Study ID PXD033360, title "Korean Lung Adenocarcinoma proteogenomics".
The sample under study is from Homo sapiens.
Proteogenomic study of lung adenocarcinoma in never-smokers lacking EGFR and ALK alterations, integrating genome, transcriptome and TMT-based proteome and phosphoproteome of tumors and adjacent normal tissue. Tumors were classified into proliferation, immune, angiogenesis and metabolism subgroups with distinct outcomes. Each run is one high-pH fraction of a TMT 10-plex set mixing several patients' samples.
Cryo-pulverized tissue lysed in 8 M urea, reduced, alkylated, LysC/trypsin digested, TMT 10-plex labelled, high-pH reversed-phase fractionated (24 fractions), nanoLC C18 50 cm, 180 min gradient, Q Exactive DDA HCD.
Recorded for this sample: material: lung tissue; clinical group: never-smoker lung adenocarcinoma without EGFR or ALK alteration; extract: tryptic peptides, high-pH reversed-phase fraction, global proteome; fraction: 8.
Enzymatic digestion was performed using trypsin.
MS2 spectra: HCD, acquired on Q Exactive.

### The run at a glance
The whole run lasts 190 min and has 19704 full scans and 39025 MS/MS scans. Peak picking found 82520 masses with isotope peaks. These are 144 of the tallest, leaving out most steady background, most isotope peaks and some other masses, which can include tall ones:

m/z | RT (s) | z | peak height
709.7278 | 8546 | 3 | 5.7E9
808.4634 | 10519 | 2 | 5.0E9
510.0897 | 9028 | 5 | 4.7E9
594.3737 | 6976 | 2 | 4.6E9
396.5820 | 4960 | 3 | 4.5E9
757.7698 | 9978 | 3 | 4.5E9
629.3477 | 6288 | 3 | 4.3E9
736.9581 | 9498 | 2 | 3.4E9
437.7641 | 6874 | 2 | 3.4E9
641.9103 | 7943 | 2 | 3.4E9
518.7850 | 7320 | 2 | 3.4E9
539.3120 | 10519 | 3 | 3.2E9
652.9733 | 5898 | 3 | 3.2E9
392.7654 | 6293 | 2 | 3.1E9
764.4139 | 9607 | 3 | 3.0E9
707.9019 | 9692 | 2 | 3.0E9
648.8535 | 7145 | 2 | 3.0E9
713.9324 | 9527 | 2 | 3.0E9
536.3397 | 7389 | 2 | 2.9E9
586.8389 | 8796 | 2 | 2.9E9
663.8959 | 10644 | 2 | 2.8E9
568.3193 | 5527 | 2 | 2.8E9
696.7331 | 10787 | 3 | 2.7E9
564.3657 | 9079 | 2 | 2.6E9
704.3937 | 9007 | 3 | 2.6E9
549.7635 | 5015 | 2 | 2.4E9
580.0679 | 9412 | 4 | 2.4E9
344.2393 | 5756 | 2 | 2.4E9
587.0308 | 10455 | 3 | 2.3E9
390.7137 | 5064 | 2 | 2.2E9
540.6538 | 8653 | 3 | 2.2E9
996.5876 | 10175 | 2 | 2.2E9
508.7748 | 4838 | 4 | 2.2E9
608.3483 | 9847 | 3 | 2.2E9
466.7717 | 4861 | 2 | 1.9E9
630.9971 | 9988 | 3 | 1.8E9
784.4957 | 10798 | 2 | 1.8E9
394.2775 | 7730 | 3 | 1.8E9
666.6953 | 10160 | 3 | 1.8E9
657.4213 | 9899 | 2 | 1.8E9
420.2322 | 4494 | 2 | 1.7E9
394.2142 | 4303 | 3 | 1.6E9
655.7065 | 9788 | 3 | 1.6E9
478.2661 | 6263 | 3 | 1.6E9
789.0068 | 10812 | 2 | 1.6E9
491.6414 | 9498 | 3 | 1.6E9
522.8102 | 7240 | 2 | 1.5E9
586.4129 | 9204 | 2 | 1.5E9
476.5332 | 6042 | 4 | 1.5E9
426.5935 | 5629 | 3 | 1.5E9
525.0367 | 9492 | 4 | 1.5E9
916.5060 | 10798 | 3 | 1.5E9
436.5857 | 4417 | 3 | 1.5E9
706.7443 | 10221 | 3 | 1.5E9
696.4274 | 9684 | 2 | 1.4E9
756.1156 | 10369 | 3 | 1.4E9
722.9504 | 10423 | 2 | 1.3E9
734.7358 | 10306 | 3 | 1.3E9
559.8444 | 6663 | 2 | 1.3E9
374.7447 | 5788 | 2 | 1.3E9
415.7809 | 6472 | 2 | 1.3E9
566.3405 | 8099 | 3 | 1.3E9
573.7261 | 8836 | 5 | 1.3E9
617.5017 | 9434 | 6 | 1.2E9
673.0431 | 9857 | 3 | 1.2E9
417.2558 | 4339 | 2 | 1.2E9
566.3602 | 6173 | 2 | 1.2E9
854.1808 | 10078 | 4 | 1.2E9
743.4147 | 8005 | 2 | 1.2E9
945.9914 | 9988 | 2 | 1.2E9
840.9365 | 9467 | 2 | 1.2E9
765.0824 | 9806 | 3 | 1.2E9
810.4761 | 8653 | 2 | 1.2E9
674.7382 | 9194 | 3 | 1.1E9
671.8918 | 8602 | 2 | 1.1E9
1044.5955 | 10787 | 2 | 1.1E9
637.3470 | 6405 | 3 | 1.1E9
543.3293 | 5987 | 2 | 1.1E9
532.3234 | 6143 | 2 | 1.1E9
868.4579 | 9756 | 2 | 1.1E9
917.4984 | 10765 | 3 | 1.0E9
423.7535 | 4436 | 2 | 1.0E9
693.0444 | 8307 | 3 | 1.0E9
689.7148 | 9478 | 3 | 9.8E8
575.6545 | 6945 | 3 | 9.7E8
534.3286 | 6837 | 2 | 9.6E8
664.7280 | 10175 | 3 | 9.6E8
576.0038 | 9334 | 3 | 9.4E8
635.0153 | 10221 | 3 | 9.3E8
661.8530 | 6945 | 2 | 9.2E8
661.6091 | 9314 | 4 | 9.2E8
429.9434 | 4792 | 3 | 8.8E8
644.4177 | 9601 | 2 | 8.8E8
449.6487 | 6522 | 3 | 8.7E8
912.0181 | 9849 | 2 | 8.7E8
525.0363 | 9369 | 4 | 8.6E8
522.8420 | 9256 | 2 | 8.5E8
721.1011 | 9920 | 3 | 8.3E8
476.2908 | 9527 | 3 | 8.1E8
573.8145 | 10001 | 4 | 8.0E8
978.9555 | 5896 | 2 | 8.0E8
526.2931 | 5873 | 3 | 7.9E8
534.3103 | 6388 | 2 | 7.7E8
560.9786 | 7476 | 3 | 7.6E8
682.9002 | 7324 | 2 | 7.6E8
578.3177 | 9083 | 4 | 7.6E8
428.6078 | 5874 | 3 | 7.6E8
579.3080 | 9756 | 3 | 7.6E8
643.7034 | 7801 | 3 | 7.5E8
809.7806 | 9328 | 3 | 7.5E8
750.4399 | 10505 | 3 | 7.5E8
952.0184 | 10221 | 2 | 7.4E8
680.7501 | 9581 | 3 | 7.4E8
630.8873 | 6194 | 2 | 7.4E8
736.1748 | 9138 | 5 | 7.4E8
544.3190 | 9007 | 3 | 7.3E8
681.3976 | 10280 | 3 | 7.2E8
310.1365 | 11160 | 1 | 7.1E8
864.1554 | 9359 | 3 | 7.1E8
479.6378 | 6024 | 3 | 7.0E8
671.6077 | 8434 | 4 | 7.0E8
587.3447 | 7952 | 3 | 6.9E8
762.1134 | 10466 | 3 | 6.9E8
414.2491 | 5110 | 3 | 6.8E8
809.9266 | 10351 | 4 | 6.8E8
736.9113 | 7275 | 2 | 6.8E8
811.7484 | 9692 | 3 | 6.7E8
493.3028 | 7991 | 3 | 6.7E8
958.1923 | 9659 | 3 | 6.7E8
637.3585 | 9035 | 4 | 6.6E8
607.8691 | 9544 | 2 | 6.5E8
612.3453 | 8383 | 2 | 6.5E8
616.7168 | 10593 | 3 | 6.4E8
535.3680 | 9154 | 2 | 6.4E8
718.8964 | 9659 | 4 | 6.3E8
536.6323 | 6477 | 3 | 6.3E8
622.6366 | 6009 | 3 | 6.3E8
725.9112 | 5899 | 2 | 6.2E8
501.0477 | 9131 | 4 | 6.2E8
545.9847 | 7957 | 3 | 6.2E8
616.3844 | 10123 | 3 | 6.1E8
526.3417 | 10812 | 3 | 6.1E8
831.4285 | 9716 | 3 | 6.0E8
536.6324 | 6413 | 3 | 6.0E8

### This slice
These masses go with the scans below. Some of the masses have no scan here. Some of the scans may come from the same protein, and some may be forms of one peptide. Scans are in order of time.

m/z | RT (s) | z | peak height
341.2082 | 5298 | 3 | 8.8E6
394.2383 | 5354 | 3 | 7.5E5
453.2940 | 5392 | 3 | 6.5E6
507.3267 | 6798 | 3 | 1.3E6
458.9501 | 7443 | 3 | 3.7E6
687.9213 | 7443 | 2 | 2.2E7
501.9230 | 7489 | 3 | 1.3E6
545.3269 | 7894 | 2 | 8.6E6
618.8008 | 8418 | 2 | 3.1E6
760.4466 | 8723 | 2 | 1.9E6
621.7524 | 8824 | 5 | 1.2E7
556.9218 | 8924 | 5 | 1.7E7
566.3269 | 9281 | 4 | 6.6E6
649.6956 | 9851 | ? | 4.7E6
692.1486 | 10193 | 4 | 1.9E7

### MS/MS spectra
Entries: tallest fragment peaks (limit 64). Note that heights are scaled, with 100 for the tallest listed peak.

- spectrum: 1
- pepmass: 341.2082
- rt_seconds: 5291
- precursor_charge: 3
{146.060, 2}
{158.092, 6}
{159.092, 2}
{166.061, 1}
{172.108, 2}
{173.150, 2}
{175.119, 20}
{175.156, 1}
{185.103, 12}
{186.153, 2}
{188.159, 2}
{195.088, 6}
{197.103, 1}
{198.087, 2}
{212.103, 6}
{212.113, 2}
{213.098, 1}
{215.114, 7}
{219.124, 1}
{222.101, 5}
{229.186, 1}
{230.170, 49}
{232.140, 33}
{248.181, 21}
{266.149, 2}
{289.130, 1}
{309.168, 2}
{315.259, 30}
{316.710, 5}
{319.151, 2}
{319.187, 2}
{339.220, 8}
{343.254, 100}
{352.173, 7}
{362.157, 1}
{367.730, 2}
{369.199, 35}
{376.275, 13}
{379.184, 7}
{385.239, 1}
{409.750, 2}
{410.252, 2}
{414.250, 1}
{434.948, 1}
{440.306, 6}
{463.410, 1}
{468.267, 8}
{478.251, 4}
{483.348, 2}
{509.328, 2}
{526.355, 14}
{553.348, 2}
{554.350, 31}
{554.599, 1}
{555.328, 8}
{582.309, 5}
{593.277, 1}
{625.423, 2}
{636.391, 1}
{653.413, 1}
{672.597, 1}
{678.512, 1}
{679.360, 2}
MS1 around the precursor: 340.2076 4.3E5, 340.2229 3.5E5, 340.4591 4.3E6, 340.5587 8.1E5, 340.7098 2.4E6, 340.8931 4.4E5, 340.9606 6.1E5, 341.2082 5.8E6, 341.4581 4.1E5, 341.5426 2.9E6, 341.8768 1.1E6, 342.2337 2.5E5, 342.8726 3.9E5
Hits: {"[+229.1629]-LPNVHGR": "99%"}
Explained peaks: b_1 (343.254); tag ion (230.170); y_3 (369.199); y_2 (232.140); b_3 (554.350); a_1 (315.259); y_1 (175.119); a_3 (526.355); y_3²⁺ (185.103); y_4 (468.267); y_2-NH3 (215.114); y_3-NH3 (352.173); internal HG (195.088); y_1-NH3 (158.092); internal PN (212.103); b_2 (440.306); y_5 (582.309); a_4 (625.423); y_6 (679.360); b_4 (653.413); b_4-NH3 (636.391)

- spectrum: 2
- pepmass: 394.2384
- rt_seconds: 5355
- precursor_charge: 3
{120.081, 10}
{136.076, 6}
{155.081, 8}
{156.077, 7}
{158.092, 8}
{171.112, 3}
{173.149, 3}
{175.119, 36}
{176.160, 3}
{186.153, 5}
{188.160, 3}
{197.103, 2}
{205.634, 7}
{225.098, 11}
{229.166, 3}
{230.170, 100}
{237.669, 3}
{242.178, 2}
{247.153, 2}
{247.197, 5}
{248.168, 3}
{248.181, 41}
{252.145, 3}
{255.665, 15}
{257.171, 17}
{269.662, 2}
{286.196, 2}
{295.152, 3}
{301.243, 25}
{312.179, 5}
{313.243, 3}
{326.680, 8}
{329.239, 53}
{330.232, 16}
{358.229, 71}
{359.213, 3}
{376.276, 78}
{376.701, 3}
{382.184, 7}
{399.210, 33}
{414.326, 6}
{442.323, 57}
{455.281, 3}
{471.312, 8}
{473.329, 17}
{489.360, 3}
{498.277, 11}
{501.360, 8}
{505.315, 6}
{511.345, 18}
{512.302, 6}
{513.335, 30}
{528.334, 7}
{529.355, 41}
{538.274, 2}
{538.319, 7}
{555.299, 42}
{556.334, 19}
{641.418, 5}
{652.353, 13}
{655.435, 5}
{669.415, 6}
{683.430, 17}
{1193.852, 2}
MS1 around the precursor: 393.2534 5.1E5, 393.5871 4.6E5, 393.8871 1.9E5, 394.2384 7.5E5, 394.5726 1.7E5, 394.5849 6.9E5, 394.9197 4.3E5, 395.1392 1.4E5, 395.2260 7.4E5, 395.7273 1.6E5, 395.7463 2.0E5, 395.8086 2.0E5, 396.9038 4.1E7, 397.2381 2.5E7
Hits: {"[+229.1629]-VLSPGVSHR": "99%"}
Explained peaks: tag ion (230.170); b_2 (442.323); b_1 (329.239); y_5 (555.299); b_3 (529.355); y_1 (175.119); y_3 (399.210); a_1 (301.243); b_3-H2O (511.345); b_5 (683.430); y_6 (652.353); y_4 (498.277); internal SH (225.098); a_3 (501.360); y_6²⁺ (326.680); internal PG (155.081); y_1-NH3 (158.092); y_3-NH3 (382.184); a_2 (414.326); a_5 (655.435); y_2 (312.179); y_2-NH3 (295.152); y_5-NH3 (538.274); internal SH-CO (197.103)

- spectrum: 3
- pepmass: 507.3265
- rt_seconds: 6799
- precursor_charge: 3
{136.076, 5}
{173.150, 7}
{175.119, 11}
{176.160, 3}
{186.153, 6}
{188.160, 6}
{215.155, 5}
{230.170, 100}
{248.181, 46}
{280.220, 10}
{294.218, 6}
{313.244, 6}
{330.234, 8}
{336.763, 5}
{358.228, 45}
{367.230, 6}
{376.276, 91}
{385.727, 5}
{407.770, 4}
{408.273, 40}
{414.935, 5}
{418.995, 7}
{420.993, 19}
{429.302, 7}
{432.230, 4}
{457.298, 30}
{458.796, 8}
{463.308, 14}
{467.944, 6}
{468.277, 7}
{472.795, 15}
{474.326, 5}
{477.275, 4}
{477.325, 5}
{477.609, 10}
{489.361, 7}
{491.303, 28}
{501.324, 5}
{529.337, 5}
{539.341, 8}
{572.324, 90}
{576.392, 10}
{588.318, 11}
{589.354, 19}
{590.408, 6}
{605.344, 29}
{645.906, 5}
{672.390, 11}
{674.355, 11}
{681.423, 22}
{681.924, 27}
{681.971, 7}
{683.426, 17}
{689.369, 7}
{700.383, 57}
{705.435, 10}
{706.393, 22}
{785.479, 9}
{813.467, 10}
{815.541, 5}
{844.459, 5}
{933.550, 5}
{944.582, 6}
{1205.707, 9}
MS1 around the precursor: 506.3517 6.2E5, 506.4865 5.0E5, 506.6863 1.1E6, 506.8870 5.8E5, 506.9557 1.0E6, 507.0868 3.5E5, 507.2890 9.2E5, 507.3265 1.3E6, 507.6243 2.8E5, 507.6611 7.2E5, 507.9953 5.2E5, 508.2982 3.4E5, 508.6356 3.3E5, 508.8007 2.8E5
Hits: {"[+229.1629]-K[+229.1629]LN[+0.9840]EISK[+229.1629]": "75%", "[+229.1629]-K[+229.1629]LN[+0.9840]ELSK[+229.1629]": "20%"}
Leucine and isoleucine cannot be told apart here.
Explained peaks under the best match: tag ion (230.170); y_1 (376.276); b_3²⁺ (408.273); b_4²⁺ (472.795); y_2 (463.308); y_4 (705.435); y_3 (576.392); b_1²⁺ (294.218); b_4 (944.582); y_6 (933.550); prec-H2O³⁺ (501.324); b_5²⁺ (529.337); b_3 (815.541)

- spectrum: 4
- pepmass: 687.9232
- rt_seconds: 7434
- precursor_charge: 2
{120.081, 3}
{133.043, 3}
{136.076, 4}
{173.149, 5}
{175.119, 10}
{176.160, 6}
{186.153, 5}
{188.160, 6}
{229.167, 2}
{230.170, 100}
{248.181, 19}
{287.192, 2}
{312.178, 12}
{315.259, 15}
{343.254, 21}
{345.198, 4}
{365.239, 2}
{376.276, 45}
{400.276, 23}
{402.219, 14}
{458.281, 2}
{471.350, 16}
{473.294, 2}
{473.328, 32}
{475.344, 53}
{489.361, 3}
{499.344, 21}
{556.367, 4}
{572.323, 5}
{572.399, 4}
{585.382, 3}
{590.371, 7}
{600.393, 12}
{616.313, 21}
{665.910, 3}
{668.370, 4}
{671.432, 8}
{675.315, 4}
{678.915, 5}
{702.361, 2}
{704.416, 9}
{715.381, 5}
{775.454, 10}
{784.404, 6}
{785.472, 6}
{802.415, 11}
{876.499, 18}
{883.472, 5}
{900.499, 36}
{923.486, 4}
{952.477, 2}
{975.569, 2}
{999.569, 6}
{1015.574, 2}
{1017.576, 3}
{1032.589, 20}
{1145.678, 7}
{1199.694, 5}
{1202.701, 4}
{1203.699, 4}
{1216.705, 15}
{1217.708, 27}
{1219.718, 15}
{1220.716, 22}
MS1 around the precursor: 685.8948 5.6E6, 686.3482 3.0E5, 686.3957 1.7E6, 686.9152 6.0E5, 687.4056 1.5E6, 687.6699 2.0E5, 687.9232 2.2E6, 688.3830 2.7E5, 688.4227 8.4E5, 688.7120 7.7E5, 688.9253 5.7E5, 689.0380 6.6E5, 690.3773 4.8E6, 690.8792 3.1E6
Hits: {"[+229.1629]-LGVTANDVK[+229.1629]": "99%"}
Explained peaks: tag ion (230.170); y_2 (475.344); y_1 (376.276); b_7 (900.499); b_2 (400.276); b_3 (499.344); b_1 (343.254); y_8 (1032.589); y_6 (876.499); a_3 (471.350); a_1 (315.259); b_4 (600.393); y_5 (775.454); y_4 (704.416); b_5 (671.432); y_3 (590.371); b_6 (785.472); b_8 (999.569); b_7-NH3 (883.472); prec-H2O²⁺ (678.915); y_7 (975.569)
Probable second peptide in the scan: [+229.1629]-GDVDVSVPK[+229.1629]/2 at m/z 687.40, with b_2 (402.219); y_2 (473.328); y_3 (572.399); b_4 (616.313); b_5 (715.381); b_6 (802.415)

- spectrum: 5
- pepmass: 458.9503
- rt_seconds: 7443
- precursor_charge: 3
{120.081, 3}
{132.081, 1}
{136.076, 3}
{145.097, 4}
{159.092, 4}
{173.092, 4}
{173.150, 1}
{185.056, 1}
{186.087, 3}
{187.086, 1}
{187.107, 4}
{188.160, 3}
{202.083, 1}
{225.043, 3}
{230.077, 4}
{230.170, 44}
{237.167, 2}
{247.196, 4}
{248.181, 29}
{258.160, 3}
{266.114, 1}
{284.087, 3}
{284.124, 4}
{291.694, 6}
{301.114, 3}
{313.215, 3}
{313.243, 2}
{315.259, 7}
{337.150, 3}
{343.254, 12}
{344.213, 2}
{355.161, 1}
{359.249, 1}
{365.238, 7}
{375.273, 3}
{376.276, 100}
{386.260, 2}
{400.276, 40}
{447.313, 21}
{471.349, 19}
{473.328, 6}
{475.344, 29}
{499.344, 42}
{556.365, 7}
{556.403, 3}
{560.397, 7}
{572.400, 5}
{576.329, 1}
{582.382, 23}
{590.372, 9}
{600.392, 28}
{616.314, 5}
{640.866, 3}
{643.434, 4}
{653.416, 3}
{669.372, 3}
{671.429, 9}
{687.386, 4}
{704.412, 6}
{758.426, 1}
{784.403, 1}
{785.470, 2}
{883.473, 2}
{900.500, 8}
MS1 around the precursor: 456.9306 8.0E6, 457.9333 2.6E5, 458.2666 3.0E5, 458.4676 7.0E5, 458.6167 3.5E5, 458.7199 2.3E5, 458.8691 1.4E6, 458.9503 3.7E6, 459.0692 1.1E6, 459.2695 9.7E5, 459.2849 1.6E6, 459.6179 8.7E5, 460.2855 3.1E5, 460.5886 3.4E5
Same neutral mass as scan 4, in a different charge state and at about the same time. Recurring here: that scan's b_4, b_5, b_6, b_7, y_1, y_2, y_3 and y_4.
Hits: {"[+229.1629]-LGVTANDVK[+229.1629]": "99%"}
Explained peaks: y_1 (376.276); tag ion (230.170); b_3 (499.344); b_2 (400.276); y_2 (475.344); b_4 (600.392); b_4-H2O (582.382); a_3 (471.349); b_1 (343.254); b_5 (671.429); y_3 (590.372); b_7 (900.500); a_1 (315.259); y_4 (704.412); a_4 (572.400); internal TA-CO (145.097); internal TA (173.092); internal ND (230.077); y_4-NH3 (687.386); a_5 (643.434); internal AN (186.087); b_5-H2O (653.416); internal AND (301.114); b_6 (785.470); b_7-NH3 (883.473); internal ND-CO (202.083); y_5-NH3 (758.426); y_1-NH3 (359.249)

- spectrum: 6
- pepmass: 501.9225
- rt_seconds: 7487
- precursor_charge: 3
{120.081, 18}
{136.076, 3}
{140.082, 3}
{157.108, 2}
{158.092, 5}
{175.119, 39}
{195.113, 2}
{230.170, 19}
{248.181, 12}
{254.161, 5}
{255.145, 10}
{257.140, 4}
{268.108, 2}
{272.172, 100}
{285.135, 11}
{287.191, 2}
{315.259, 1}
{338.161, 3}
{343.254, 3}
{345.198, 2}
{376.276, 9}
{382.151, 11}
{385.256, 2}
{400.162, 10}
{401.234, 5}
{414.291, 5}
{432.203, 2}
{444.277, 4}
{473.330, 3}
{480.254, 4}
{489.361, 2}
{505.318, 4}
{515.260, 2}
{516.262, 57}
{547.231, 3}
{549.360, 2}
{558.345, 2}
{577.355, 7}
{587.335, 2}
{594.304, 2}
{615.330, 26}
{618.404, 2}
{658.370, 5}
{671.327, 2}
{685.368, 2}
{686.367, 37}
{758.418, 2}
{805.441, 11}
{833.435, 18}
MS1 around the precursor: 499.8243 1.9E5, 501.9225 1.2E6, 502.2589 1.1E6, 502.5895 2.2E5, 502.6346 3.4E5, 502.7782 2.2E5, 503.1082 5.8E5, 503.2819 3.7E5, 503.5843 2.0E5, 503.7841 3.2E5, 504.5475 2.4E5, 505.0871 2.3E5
Hits: {"[+229.1629]-GNDVAFHFN[+0.9840]PR": "99%"}
Explained peaks: y_2 (272.172); b_3 (516.262); y_1 (175.119); b_5 (686.367); b_4 (615.330); tag ion (230.170); imm(F) (120.081); b_6 (833.435); a_6 (805.441); internal FH (285.135); y_2-NH3 (255.145); internal HFN[+0.9840] (400.162); b_2 (401.234); a_5 (658.370); y_2-H2O (254.161); y_1-NH3 (158.092); internal FH-CO (257.140); internal FHFN[+0.9840] (547.231); b_1 (287.191); a_4 (587.335); internal FHF (432.203); y_1-H2O (157.108); y_5 (671.327)

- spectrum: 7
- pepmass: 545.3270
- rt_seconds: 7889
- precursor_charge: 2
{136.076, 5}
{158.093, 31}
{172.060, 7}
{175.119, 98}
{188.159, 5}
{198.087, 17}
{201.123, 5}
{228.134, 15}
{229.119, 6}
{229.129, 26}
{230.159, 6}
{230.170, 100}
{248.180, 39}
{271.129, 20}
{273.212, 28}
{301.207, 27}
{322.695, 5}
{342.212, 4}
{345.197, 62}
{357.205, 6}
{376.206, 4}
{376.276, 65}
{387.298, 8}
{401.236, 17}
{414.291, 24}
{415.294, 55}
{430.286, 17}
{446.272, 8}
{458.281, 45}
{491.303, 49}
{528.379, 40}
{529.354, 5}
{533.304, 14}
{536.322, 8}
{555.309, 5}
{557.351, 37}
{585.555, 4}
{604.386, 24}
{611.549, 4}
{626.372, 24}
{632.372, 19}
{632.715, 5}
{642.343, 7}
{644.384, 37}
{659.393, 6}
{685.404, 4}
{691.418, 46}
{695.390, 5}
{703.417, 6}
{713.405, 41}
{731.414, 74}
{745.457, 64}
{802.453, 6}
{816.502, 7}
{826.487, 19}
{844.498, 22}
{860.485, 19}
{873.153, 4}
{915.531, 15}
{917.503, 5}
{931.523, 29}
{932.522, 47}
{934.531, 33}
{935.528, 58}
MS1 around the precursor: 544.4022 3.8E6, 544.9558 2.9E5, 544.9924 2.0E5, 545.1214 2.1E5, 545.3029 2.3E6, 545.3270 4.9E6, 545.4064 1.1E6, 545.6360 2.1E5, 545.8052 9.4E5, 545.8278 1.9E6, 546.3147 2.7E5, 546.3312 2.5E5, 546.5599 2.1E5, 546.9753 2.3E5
Hits: {"[+229.1629]-DLVSSLAR": "99%"}
Explained peaks: tag ion (230.170); y_1 (175.119); b_5 (731.414); y_7 (745.457); b_1 (345.197); b_2 (458.281); b_5-H2O (713.405); b_4 (644.384); b_3 (557.351); y_1-NH3 (158.093); y_2-NH3 (229.129); b_4-H2O (626.372); b_6 (844.498); y_6 (632.372); b_6-H2O (826.487); a_2 (430.286); b_7 (915.531); y_5 (533.304); prec-H2O²⁺ (536.322); y_4 (446.272); a_6 (816.502); a_5 (703.417); a_3 (529.354); internal SL (201.123); y_3-NH3 (342.212)

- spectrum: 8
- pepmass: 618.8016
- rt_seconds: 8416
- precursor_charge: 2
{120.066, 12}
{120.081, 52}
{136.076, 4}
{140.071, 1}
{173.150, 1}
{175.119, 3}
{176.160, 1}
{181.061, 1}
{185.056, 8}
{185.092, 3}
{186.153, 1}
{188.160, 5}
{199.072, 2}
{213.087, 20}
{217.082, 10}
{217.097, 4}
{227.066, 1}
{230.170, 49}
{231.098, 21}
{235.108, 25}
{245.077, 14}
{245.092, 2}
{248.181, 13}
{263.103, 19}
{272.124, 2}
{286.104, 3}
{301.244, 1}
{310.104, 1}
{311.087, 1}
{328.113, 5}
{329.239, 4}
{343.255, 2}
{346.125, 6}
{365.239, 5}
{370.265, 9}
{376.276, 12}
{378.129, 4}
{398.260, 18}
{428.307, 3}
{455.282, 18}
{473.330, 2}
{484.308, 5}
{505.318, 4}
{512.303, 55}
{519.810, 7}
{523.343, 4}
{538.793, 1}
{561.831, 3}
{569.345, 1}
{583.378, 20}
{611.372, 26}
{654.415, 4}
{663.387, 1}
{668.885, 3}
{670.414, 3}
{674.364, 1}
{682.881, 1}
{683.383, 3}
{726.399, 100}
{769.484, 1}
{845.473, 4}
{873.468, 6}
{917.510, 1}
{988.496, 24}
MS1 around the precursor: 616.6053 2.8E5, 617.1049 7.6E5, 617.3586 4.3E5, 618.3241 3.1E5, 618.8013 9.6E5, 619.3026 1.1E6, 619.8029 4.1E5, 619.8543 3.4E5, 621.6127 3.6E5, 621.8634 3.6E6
Hits: {"[+229.1629]-PAGGVDFDET": "99%"}
Explained peaks: b_6 (726.399); b_4 (512.303); imm(F) (120.081); tag ion (230.170); b_5 (611.372); internal DF-CO (235.108); b_8 (988.496); y_2-H2O (231.098); a_5 (583.378); internal DF (263.103); b_2 (398.260); b_3 (455.282); internal DE (245.077); y_1 (120.066); internal DE-CO (217.082); a_2 (370.265); y_3-H2O (346.125); b_7 (873.468); a_4 (484.308); internal DFD (378.129); a_7 (845.473); internal GVD (272.124); internal DE-H2O (227.066)

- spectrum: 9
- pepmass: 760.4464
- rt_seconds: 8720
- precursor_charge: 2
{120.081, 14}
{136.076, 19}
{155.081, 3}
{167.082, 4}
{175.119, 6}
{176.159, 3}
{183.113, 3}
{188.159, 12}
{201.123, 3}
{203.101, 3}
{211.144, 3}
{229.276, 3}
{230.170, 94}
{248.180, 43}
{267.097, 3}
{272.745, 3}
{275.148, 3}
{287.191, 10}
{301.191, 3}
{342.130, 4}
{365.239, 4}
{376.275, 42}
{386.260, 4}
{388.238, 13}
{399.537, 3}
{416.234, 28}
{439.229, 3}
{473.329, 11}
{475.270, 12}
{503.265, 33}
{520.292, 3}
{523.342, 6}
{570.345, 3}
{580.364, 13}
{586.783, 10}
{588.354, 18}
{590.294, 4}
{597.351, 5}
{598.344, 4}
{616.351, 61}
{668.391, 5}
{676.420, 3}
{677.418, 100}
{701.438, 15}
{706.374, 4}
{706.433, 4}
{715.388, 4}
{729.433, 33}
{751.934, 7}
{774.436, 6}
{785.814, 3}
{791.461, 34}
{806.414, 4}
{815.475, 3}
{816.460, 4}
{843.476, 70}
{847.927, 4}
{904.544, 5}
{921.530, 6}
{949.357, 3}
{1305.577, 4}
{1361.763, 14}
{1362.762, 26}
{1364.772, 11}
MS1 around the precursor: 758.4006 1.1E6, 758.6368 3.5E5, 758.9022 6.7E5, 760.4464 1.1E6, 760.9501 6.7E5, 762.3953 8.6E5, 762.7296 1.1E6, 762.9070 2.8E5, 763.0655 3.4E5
Hits: {"[+229.1629]-GESLINPGFK[+229.1629]": "99%"}
Explained peaks: y_4 (677.418); tag ion (230.170); b_6 (843.476); b_4 (616.351); y_1 (376.275); y_5 (791.461); b_5 (729.433); b_3 (503.265); b_2 (416.234); a_4 (588.354); a_5 (701.438); imm(F) (120.081); y_3 (580.364); a_2 (388.238); a_3 (475.270); b_1 (287.191); prec-NH3²⁺ (751.934); y_2 (523.342); y_5-NH3 (774.436); y_6 (904.544); b_4-H2O (598.344); internal SL-H2O (183.113); internal SL (201.123); internal PG (155.081)

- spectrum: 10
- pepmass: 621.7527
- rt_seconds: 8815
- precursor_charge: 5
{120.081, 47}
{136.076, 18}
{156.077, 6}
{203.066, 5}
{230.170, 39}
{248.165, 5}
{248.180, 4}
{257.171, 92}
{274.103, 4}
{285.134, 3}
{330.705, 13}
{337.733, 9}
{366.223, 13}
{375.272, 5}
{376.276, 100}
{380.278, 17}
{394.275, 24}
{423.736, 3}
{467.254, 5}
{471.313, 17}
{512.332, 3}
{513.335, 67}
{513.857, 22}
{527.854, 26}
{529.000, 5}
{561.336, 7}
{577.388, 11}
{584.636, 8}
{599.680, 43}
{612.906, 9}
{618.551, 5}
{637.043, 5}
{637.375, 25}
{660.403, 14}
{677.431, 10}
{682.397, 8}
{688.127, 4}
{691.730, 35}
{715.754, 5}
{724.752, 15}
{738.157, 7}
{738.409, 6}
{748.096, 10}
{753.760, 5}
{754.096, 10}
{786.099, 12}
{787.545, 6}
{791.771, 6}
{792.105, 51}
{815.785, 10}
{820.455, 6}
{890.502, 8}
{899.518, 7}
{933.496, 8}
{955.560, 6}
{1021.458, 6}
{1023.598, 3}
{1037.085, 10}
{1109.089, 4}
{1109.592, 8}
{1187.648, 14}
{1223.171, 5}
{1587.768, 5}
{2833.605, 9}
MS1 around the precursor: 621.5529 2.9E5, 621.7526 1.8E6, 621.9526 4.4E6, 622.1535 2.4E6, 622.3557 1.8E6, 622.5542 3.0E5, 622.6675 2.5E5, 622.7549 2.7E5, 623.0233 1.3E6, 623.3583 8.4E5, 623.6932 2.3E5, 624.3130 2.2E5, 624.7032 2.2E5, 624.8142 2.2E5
Hits: {"[+229.1629]-SK[+229.1629]LPGIVAEGRDDLYVSDAFHK[+229.1629]": "99%"}
Explained peaks: y_1 (376.276); y_2²⁺ (257.171); y_2 (513.335); b_18³⁺ (792.105); imm(F) (120.081); b_13³⁺ (599.680); tag ion (230.170); b_15³⁺ (691.730); b_6²⁺ (527.854); b_14³⁺ (637.375); b_3²⁺ (394.275); imm(Y) (136.076); b_5²⁺ (471.313); b_16³⁺ (724.752); y_3 (660.403); b_18²⁺ (1187.648); y_3²⁺ (330.705); y_4²⁺ (366.223); b_7²⁺ (577.388); b_9²⁺ (677.431); b_15²⁺ (1037.085); b_17³⁺ isotope (754.096); b_19³⁺ (815.785); b_8²⁺ (612.906); b_2²⁺ (337.733); y_13³⁺ (584.636); b_13-NH3²⁺ (890.502); y_6 (933.496); b_12³⁺ (561.336); b_3 (787.545); b_14²⁺ (955.560); b_19²⁺ (1223.171); b_17³⁺ (753.760); y_6²⁺ (467.254); internal SD (203.066); internal SDA (274.103); internal FH (285.134); y_5²⁺ (423.736)

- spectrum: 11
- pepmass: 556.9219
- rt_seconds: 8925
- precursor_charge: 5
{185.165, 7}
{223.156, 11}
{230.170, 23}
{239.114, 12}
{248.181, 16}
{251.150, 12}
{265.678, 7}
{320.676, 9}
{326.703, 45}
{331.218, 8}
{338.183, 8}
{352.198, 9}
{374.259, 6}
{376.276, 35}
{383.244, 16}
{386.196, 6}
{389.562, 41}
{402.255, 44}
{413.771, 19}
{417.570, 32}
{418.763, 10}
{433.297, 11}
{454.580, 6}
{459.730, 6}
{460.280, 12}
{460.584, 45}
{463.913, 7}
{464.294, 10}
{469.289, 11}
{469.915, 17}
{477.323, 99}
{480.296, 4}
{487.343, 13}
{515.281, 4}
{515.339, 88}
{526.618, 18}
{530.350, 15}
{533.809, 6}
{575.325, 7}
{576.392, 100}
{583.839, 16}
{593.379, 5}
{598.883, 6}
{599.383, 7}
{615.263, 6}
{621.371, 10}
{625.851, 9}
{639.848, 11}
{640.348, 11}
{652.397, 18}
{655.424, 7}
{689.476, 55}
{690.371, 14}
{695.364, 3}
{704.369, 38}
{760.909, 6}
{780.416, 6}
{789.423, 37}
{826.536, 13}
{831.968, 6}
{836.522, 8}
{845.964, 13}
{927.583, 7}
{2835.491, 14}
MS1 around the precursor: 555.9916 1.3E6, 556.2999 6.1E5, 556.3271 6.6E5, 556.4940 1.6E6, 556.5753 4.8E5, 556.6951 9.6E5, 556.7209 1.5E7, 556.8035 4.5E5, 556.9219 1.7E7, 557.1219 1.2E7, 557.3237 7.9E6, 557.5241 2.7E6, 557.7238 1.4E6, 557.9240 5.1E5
Hits: {"[+229.1629]-TALHLATEM[+15.9949]EELGLVTHLVTK[+229.1629]": "90%"}
Explained peaks: y_3 (576.392); y_2 (477.323); b_3 (515.339); y_4 (689.476); b_4²⁺ (326.703); b_2 (402.255); y_1 (376.276); tag ion (230.170); y_5²⁺ (413.771); b_4 (652.397); b_5²⁺ (383.244); a_3 (487.343); y_5 (826.536); b_7-H2O²⁺ (460.280); internal LH (251.150); internal TH (239.114); internal LH-CO (223.156); b_7²⁺ (469.289); y_6²⁺ (464.294); b_6²⁺ (418.763); internal THL (352.198); internal VTH (338.183); b_6 (836.522); b_1 (331.218); y_6 (927.583); y_9²⁺ isotope (599.383); y_10²⁺ (655.424); b_8²⁺ (533.809); a_2 (374.259); y_9²⁺ (598.883); y_11³⁺ (480.296)

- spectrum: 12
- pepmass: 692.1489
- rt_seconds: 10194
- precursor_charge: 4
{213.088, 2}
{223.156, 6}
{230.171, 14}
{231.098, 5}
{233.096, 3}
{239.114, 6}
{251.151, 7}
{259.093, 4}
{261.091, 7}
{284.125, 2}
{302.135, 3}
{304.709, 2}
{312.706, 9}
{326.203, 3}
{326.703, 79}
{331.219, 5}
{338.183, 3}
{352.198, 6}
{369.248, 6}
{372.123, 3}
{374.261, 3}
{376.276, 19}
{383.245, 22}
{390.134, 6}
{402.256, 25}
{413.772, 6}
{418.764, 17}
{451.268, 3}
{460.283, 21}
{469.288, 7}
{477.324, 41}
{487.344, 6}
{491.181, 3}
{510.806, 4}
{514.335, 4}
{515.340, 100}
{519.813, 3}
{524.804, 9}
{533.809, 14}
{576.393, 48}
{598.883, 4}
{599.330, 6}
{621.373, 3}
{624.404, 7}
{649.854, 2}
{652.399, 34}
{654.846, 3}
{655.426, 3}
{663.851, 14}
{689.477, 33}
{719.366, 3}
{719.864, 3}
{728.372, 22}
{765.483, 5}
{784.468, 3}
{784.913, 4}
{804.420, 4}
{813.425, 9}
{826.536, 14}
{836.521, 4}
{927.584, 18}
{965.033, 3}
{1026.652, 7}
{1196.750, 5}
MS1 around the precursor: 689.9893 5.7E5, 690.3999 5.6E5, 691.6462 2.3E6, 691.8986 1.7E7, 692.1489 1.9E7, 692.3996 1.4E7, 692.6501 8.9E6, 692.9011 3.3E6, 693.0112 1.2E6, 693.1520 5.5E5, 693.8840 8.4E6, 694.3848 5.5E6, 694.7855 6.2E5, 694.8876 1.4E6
Hits: {"[+229.1629]-TALHLATEMEELGLVTHLVTK[+229.1629] isolated at M+1": "99%"}
Explained peaks: b_3 (515.340); b_4²⁺ (326.703); y_3 (576.393); y_2 (477.324); b_4 (652.399); y_4 (689.477); b_2 (402.256); b_5²⁺ (383.245); b_11²⁺ (728.372); b_7-H2O²⁺ (460.283); y_1 (376.276); y_6 (927.584); b_6²⁺ (418.764); y_5 (826.536); b_8²⁺ (533.809); b_10²⁺ (663.851); tag ion (230.171); b_13²⁺ (813.425); b_8-H2O²⁺ (524.804); b_7²⁺ (469.288); a_4 (624.404); internal EM (261.091); y_7 (1026.652); internal LH (251.151); internal LH-CO (223.156); internal TH (239.114); a_3 (487.344); internal EME (390.134); internal THL (352.198); y_5²⁺ (413.772); b_9²⁺ (599.330); y_9 (1196.750); internal TE (231.098); b_1 (331.219); b_5 (765.483); b_6 (836.521); b_12²⁺ (784.913); internal EE (259.093); b_13-H2O²⁺ (804.420); y_9²⁺ (598.883); internal LVTH (451.268); internal EM-CO (233.096); a_2 (374.261); b_10-H2O²⁺ (654.846); internal TEME (491.181); b_11-H2O²⁺ isotope (719.864); y_12²⁺ (784.468); internal EME-H2O (372.123); y_10²⁺ (655.426); b_11-H2O²⁺ (719.366); y_15²⁺ (965.033); internal ATE (302.135); internal VTH (338.183); internal TE-H2O (213.088); internal ATE-H2O (284.125)

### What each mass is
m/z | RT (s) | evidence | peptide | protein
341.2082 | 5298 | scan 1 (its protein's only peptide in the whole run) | [+229.1629]-LPNVHGR | AIMP2 (rests on one peptide)
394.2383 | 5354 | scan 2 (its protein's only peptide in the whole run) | [+229.1629]-VLSPGVSHR | MDC1 (rests on one peptide)
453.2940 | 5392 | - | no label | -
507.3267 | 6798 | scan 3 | [+229.1629]-K[+229.1629]LN[+0.9840]EISK[+229.1629] (I or L uncertain) | LGALS3 (or a close relative)
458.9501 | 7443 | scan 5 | [+229.1629]-LGVTANDVK[+229.1629] | MDH1
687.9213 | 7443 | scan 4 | [+229.1629]-LGVTANDVK[+229.1629] | MDH1
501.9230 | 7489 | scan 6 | [+229.1629]-GNDVAFHFN[+0.9840]PR | LGALS3
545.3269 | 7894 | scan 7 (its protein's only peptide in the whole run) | [+229.1629]-DLVSSLAR | IDUA (rests on one peptide)
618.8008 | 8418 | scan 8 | [+229.1629]-PAGGVDFDET | PAXX
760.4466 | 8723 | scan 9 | [+229.1629]-GESLINPGFK[+229.1629] | PAXX
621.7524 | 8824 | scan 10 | [+229.1629]-SK[+229.1629]LPGIVAEGRDDLYVSDAFHK[+229.1629] | SERPINC1
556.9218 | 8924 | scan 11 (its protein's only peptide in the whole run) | [+229.1629]-TALHLATEM[+15.9949]EELGLVTHLVTK[+229.1629] | NFKB2 (rests on one peptide)
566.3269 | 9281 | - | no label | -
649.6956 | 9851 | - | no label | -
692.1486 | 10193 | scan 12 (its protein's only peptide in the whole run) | [+229.1629]-TALHLATEMEELGLVTHLVTK[+229.1629] isolated at M+1 | NFKB2 (rests on one peptide)

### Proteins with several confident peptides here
- Scans 3 and 6: 2 peptides of Galectin-3 (LGALS3, P17931). These scans cover residues 152-162 and 227-233 of its 250 residues. 1 of the peptides could also come from a close relative.
- Scans 8 and 9: 2 peptides of Protein PAXX (PAXX, Q9BUH6). These scans cover residues 182-191 and 195-204 of its 204 residues.